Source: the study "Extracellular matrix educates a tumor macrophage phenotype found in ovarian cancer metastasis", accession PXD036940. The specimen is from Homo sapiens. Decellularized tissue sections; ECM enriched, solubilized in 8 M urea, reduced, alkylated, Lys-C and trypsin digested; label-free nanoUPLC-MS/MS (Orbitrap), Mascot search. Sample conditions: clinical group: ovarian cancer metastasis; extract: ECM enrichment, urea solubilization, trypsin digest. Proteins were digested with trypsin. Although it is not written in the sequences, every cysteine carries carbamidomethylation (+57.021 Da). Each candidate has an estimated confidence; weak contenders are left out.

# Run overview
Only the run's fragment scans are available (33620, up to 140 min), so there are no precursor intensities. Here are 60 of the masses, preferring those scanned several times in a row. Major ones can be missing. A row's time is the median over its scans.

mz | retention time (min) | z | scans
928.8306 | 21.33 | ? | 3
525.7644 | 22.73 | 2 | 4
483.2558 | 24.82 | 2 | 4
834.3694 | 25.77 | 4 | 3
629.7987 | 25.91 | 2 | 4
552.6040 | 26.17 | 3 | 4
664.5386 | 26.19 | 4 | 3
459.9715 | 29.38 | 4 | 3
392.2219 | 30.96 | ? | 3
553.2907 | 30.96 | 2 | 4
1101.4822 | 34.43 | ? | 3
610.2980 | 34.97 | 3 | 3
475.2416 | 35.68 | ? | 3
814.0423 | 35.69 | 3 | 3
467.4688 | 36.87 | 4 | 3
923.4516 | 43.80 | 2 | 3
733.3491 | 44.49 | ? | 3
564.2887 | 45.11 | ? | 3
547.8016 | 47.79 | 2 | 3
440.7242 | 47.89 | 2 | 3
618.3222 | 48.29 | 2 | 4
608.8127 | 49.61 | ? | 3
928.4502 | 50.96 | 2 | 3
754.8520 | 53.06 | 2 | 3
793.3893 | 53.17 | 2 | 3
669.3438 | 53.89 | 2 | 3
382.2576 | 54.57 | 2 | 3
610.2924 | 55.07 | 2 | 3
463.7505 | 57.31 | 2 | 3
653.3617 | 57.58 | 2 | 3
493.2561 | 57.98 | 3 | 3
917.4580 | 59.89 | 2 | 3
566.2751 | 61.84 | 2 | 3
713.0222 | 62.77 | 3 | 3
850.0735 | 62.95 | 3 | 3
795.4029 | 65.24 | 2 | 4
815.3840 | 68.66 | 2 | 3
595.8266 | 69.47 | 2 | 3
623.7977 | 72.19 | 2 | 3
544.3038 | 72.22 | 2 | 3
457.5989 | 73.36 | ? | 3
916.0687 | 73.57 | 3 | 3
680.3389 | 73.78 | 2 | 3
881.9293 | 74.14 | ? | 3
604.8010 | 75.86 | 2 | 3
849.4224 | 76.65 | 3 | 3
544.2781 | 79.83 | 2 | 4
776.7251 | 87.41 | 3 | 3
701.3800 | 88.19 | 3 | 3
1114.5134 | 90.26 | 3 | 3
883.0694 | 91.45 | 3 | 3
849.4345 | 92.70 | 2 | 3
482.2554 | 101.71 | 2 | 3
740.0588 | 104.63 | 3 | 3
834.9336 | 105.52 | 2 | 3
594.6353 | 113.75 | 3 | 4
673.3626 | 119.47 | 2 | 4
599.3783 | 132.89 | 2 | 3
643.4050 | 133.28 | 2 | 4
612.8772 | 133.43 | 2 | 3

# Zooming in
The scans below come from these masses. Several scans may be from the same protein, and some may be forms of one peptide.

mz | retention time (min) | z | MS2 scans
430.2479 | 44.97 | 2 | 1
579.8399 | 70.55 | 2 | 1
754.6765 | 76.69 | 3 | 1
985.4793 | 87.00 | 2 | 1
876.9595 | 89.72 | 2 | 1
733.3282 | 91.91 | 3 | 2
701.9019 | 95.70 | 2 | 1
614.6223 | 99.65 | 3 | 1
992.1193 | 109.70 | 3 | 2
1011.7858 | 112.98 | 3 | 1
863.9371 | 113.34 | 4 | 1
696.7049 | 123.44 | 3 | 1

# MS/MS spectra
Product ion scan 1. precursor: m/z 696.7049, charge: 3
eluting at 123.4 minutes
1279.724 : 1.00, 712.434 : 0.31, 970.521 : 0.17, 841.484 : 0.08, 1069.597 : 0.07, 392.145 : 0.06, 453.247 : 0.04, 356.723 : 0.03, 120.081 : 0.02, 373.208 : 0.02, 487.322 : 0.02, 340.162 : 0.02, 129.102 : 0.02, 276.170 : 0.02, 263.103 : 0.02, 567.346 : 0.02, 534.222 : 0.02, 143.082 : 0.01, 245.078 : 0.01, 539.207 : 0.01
Candidate sequences:
#1 (carb)-VFDEFKPLVEEPQNLIK, 0.85
#2 something else, 0.15
Peak annotations:
imm(F): 120.081
y1-H2O: 129.102
b1: 143.082
int DE: 245.078
int FD: 263.103
int FK: 276.170
int PQN: 340.162
y6 2+: 356.723
int FDE: 392.145
int PQNL: 453.247
y4: 487.322
b4: 534.222
y6: 712.434
y7: 841.484
y8: 970.521
y9: 1069.597
y11: 1279.724

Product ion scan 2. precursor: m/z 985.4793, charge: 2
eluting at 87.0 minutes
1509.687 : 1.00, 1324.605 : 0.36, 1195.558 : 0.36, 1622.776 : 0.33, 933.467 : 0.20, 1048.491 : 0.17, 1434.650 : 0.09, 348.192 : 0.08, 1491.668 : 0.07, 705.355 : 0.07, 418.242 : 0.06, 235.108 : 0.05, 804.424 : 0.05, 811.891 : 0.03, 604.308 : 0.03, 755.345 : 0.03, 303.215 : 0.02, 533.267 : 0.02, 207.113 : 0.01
Candidate sequences:
#1 SFILGQEFDEVTADDRK, 0.99
Peak annotations:
a2: 207.113
b2: 235.108
y2: 303.215
b3: 348.192
y3: 418.242
y4: 533.267
y5: 604.308
y6: 705.355
y13 2+: 755.345
y7: 804.424
y14 2+: 811.891
y8: 933.467
y9: 1048.491
y10: 1195.558
y11: 1324.605
y12-H2O: 1434.650
y13-H2O: 1491.668
y13: 1509.687
y14: 1622.776

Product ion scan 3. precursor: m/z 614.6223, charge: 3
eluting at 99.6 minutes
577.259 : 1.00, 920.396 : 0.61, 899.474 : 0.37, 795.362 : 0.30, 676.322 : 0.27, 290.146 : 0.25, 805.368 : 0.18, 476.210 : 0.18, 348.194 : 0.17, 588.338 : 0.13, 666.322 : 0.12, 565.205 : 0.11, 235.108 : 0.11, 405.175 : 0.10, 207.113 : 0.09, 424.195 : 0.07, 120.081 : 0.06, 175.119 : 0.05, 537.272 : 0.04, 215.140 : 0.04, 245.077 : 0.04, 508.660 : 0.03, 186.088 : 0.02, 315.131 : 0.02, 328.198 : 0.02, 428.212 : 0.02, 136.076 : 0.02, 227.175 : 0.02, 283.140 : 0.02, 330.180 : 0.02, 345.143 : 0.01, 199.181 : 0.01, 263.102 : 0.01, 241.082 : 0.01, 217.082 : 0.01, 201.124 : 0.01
Compared with scan 2, this peptide measures about 128.10 Da lighter. Shared peaks include scan 2's b2 and b3. Moved by the same mass: scan 2's y2 to 175.119 (y1 here), y3 to 290.146 (y2 here), y4 to 405.175 (y3 here), y5 to 476.210 (y4 here), y6 to 577.259 (y5 here).
Candidate sequences:
#1 SFILGQEFDEVTADDR, 0.99
Peak annotations:
imm(F): 120.081
y1: 175.119
int GQ: 186.088
int IL-CO: 199.181
int VT: 201.124
a2: 207.113
int DE-CO: 217.082
int IL: 227.175
b2: 235.108
int DE: 245.077
int FD: 263.102
y2: 290.146
int GQE: 315.131
b3-H2O: 330.180
b3: 348.194
y3: 405.175
int LGQE: 428.212
y4: 476.210
y5: 577.259
y6: 676.322
y7: 805.368
y8: 920.396

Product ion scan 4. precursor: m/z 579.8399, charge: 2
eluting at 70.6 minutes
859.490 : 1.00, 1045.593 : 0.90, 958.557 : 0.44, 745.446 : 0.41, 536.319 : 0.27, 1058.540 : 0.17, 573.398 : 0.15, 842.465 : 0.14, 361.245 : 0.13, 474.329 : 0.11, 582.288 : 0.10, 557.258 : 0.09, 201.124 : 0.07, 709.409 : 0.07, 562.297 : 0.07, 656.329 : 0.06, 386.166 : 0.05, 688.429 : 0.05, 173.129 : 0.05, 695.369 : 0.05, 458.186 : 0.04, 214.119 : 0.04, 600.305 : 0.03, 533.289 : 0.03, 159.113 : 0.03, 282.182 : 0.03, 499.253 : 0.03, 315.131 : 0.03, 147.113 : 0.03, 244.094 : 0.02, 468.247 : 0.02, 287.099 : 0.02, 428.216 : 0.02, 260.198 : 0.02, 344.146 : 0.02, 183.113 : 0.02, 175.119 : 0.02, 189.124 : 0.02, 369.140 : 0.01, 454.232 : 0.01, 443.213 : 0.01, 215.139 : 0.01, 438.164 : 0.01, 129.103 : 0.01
Candidate sequences:
#1 ISVNGDVITIK, 0.99
Peak annotations:
y1-H2O: 129.103
y1: 147.113
a2: 173.129
b2-H2O: 183.113
b2: 201.124
int VN: 214.119
int IT: 215.139
y2: 260.198
b3-H2O: 282.182
int NGD: 287.099
y3: 361.245
int VNGD: 386.166
b5-NH3: 454.232
y4: 474.329
y5: 573.398
y6: 688.429
y7: 745.446
y8-NH3: 842.465
y8: 859.490
y9: 958.557
y10: 1045.593

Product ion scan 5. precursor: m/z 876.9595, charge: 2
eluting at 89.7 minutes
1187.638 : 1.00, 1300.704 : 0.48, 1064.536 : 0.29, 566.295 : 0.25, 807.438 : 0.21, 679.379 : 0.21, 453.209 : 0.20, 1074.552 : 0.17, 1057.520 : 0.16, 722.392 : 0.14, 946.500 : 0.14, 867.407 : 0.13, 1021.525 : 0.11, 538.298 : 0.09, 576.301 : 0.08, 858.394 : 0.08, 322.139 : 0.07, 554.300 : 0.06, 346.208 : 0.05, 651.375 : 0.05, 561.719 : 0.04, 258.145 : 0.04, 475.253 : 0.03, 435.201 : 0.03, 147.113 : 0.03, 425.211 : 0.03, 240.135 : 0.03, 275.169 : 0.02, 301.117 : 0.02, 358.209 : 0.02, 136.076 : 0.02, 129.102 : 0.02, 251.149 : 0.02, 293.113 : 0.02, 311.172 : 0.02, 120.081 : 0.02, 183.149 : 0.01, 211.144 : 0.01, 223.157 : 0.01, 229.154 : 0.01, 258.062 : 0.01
Candidate sequences:
#1 N(deam)VTHLLQQELTEAQK, 0.98
Peak annotations:
y1-H2O: 129.102
y1: 147.113
int HL-CO: 223.157
int HL: 251.149
y2-NH3: 258.145
y2: 275.169
y3: 346.208
b4-H2O: 435.201
b4: 453.209
y4: 475.253
a5: 538.298
b5: 566.295
y5: 576.301
b6: 679.379
b7: 807.438
y8: 946.500
y9-NH3: 1057.520
b9: 1064.536
y9: 1074.552
y10: 1187.638
y11: 1300.704

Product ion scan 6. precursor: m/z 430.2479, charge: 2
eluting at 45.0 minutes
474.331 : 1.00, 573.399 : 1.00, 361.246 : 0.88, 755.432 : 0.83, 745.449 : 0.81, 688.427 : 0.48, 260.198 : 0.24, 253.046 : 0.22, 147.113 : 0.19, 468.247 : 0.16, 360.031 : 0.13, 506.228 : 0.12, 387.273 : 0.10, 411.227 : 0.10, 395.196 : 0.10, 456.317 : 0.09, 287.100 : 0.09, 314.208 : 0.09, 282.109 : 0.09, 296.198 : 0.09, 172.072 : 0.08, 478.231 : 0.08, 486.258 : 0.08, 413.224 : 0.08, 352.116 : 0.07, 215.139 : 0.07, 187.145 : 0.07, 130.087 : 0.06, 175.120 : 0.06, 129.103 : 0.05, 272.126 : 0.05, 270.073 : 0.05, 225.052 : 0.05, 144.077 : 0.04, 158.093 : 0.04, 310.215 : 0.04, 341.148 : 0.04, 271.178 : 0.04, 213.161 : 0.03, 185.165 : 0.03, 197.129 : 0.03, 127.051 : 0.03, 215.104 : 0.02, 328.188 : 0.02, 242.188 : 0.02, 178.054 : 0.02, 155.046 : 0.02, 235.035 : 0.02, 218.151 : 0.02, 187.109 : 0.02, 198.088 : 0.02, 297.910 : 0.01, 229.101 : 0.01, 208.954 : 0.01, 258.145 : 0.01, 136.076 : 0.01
Against scan 4, this peptide measures about 299.18 Da lighter. Recurring here: scan 4's y1, y2, y3, y4, y5, y6 and y7.
Candidate sequences:
#1 NGDVITIK, 0.99
Peak annotations:
y1-H2O: 129.103
y1-NH3: 130.087
a2: 144.077
y1: 147.113
b2-NH3: 155.046
b2: 172.072
int VI-CO: 185.165
int DV-CO: 187.109
int IT-CO: 187.145
int IT-H2O: 197.129
int VI: 213.161
int DV: 215.104
int IT: 215.139
y2-H2O: 242.188
y2: 260.198
b3-NH3: 270.073
int GDV: 272.126
b3: 287.100
int VIT-H2O: 296.198
int VIT: 314.208
int DVI: 328.188
y3: 361.246
y4-H2O: 456.317
y4: 474.331
y5: 573.399
y6: 688.427
y7: 745.449

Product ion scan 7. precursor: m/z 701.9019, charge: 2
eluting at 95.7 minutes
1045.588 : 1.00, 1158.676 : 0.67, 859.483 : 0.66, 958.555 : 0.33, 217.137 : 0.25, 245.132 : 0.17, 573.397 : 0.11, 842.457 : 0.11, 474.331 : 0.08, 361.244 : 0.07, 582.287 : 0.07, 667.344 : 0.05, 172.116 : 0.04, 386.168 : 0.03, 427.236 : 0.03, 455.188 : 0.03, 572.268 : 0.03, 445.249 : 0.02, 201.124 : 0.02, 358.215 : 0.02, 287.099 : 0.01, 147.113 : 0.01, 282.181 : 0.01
Compared with scan 4, this peptide measures about 244.12 Da heavier. Recurring here: that scan's y1, y3, y4, y5, y8, y9 and y10. Moved by the same mass: scan 4's b2 to 445.249 (b4 here).
Candidate sequences:
#1 MIISVNGDVITIK, 0.99
Peak annotations:
y1: 147.113
int IS: 201.124
a2: 217.137
b2: 245.132
int NGD: 287.099
b3: 358.215
y3: 361.244
int VNGD: 386.168
b4-H2O: 427.236
b4: 445.249
y4: 474.331
y5: 573.397
y8-NH3: 842.457
y8: 859.483
y9: 958.555
y10: 1045.588
y11: 1158.676

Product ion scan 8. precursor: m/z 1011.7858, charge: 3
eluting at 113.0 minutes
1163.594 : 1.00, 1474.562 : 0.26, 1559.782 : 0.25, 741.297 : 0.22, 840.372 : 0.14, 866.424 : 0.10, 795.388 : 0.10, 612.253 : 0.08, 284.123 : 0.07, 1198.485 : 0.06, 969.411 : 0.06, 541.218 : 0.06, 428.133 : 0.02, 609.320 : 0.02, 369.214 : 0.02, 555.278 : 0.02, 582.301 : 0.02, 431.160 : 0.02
Candidate sequences:
#1 (carb)-SHCIAEVENDEM(ox)PADLPSLAADFVESK, 0.40
#2 something else, 0.60
Peak annotations:
int PAD: 284.123
int PSLA: 369.214
b3: 428.133
int M(ox)PAD: 431.160
b4: 541.218
int PSLAAD: 555.278
y11 2+: 582.301
y5: 609.320
b5: 612.253
b6: 741.297
y7: 795.388
b7: 840.372
y8: 866.424
b8: 969.411
y11: 1163.594
b10: 1198.485
b12: 1474.562
y15: 1559.782

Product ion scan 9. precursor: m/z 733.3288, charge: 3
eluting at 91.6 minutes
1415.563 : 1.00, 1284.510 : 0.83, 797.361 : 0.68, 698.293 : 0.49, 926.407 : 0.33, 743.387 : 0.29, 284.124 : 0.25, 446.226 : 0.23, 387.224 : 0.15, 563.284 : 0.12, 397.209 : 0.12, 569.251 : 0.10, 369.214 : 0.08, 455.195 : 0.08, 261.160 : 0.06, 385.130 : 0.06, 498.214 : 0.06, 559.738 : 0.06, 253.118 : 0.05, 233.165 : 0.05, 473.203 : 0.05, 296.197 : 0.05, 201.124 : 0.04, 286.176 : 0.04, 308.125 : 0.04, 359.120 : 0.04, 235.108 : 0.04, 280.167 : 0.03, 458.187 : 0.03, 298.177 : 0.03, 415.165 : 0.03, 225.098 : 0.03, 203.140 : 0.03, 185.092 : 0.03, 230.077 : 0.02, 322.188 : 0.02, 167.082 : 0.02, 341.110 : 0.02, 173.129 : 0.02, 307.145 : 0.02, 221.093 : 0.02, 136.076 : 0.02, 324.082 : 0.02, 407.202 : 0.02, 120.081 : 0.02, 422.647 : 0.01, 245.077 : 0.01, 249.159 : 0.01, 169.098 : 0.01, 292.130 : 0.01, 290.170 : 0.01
Candidate sequences:
#1 SHCIAEVENDEMPADLPSLA, 0.99
Peak annotations:
int PS-H2O: 167.082
int PA: 169.098
int SL-CO: 173.129
int PS: 185.092
int SL: 201.124
y2: 203.140
b2: 225.098
int ND: 230.077
int DE: 245.077
int LPS-H2O: 280.167
int PAD: 284.124
y3: 290.170
int LPS: 298.177
int END-H2O: 341.110
int END: 359.120
y4-H2O: 369.214
b3: 385.130
y4: 387.224
int PADL: 397.209
int MPAD: 415.165
int VEND: 458.187
b4: 498.214
b5: 569.251
b6: 698.293
b7: 797.361
b8: 926.407
b11: 1284.510
b12: 1415.563

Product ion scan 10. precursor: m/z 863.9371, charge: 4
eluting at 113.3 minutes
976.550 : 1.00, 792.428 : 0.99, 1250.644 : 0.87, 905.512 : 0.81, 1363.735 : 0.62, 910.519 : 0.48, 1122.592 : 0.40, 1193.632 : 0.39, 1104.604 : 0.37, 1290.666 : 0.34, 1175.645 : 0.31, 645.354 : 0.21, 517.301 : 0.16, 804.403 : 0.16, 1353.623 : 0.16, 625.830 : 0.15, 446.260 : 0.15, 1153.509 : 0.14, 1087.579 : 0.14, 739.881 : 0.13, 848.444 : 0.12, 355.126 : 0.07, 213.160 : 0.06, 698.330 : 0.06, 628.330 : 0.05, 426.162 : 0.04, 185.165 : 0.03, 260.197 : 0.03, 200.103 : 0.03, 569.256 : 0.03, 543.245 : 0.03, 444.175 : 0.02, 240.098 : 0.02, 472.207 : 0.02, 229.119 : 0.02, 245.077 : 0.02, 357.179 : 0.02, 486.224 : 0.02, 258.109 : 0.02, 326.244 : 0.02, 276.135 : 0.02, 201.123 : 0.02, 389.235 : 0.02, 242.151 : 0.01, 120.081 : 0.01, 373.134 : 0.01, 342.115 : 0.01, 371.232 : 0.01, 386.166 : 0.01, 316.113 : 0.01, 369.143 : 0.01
Candidate sequences:
#1 VLLQANRDPDAGIDEAQVEQDAQALFQAGELK, 0.99
Peak annotations:
imm(F): 120.081
a2: 185.165
int QA: 200.103
int ID-CO: 201.123
b2: 213.160
int ID: 229.119
int EQ-H2O: 240.098
int LQ: 242.151
int DE: 245.077
int EQ: 258.109
y2: 260.197
int FQ: 276.135
int DEA: 316.113
b3: 326.244
int EQD-H2O: 355.126
int QVE: 357.179
y3-H2O: 371.232
int EQD: 373.134
int DAQA: 386.166
y3: 389.235
int DEAQ: 444.175
y4: 446.260
int VEQD: 472.207
y5: 517.301
int PDAGID: 569.256
b12 2+: 625.830
y6-NH3: 628.330
y6: 645.354
b14 2+: 739.881
y7: 792.428
b15 2+: 804.403
y8: 905.512
b8: 910.519
y9: 976.550
y10-NH3: 1087.579
y10: 1104.604
b10: 1122.592
y11: 1175.645
b11: 1193.632
b12: 1250.644
y12: 1290.666
b13: 1363.735

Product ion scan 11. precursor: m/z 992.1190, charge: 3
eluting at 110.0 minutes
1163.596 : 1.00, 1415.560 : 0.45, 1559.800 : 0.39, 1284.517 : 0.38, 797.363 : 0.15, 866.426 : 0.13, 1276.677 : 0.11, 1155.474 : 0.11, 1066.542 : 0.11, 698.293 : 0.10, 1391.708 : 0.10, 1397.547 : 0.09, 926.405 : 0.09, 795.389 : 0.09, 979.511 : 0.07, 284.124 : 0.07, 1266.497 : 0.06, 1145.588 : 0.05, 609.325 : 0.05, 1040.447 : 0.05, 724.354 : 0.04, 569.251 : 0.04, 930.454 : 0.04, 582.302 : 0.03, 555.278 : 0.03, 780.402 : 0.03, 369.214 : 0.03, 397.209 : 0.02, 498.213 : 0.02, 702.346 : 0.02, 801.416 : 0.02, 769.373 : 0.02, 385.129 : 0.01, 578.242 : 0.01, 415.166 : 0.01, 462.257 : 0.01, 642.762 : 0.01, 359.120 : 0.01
Compared with scan 9, this peptide measures about 776.37 Da heavier. The peaks in common include scan 9's b3, b4, b5, b6, b7, b8, b11 and b12. Shifted by that mass: that scan's y2 to 979.511 (y9 here), y3 to 1066.542 (y10 here), y4 to 1163.596 (y11 here).
Candidate sequences:
#1 SHCIAEVENDEMPADLPSLAADFVESK, 0.99
Peak annotations:
int PAD: 284.124
int END: 359.120
int PSLA: 369.214
b3: 385.129
int PADL: 397.209
int MPAD: 415.166
y4: 462.257
b4: 498.213
int PSLAAD: 555.278
b5: 569.251
b10 2+: 578.242
y11 2+: 582.302
y5: 609.325
b11 2+: 642.762
b6: 698.293
y6: 724.354
y15 2+: 780.402
y7: 795.389
b7: 797.363
y8: 866.426
b8: 926.405
y9: 979.511
b9: 1040.447
y10: 1066.542
y11-H2O: 1145.588
b10: 1155.474
y11: 1163.596
b11-H2O: 1266.497
y12: 1276.677
b11: 1284.517
y13: 1391.708
b12-H2O: 1397.547
b12: 1415.560
y15: 1559.800

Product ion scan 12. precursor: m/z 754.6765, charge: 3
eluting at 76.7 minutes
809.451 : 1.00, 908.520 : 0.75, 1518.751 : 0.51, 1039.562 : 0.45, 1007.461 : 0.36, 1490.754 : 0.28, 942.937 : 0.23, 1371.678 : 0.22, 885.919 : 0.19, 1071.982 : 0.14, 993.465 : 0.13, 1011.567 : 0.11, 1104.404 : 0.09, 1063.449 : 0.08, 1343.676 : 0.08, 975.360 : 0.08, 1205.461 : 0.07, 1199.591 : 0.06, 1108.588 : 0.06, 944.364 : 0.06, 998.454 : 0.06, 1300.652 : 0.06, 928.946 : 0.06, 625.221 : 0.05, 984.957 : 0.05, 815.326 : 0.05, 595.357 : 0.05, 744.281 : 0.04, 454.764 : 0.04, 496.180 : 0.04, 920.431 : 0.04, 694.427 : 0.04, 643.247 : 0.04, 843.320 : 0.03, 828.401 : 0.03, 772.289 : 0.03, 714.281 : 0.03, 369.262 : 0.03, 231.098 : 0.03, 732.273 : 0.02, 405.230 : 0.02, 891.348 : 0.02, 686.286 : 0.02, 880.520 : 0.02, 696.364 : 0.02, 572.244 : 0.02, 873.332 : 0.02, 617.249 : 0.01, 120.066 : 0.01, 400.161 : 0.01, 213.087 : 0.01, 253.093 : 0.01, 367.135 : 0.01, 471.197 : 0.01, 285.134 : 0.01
Candidate sequences:
#1 LVRPEVDVMCTAFHDNEET, 0.99
Peak annotations:
y1: 120.066
y2-H2O: 231.098
int HD: 253.093
int FH: 285.134
int HDN: 367.135
b3: 369.262
int FHD: 400.161
b7 2+: 405.230
b8 2+: 454.764
int AFHD: 471.197
int HDNE: 496.180
b5: 595.357
b6: 694.427
y6: 744.281
b7: 809.451
b14 2+: 828.401
y7-H2O: 873.332
a8: 880.520
b15 2+: 885.919
y7: 891.348
b8: 908.520
b16 2+: 942.937
b17-H2O 2+: 998.454
b17 2+: 1007.461
a9: 1011.567
b9: 1039.562
b18 2+: 1071.982
b10: 1199.591
y10-H2O: 1205.461
b11: 1300.652
a12: 1343.676
b12: 1371.678
a13: 1490.754
b13: 1518.751

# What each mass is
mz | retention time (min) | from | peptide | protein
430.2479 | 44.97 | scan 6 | NGDVITIK | FABP4
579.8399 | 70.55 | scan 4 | ISVNGDVITIK | FABP4
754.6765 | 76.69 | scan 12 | LVRPEVDVMCTAFHDNEET | ALB
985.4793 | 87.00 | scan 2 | SFILGQEFDEVTADDRK | FABP4
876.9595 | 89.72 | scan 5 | N(deam)VTHLLQQELTEAQK | BST2
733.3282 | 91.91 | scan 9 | SHCIAEVENDEMPADLPSLA | ALB
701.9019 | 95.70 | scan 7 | MIISVNGDVITIK | FABP4
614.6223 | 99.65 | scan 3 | SFILGQEFDEVTADDR | FABP4
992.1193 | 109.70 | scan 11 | SHCIAEVENDEMPADLPSLAADFVESK | ALB
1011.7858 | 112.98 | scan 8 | (carb)-SHCIAEVENDEM(ox)PADLPSLAADFVESK (only a guess) | ALB, if the peptide is right
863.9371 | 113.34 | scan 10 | VLLQANRDPDAGIDEAQVEQDAQALFQAGELK | ANXA5
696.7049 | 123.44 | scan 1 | (carb)-VFDEFKPLVEEPQNLIK | ALB

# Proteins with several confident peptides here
- Scans 1, 9, 11 and 12: 4 peptides of Albumin (ALB, P02768). These scans cover residues 139-157, 311-337 and 397-413 of its 609 residues. Scan 8 may belong here too.
- Scans 2, 3, 4, 6 and 7: 5 peptides of Fatty acid-binding protein, adipocyte (FABP4, P15090). These scans cover residues 41-53 and 64-80 of its 132 residues.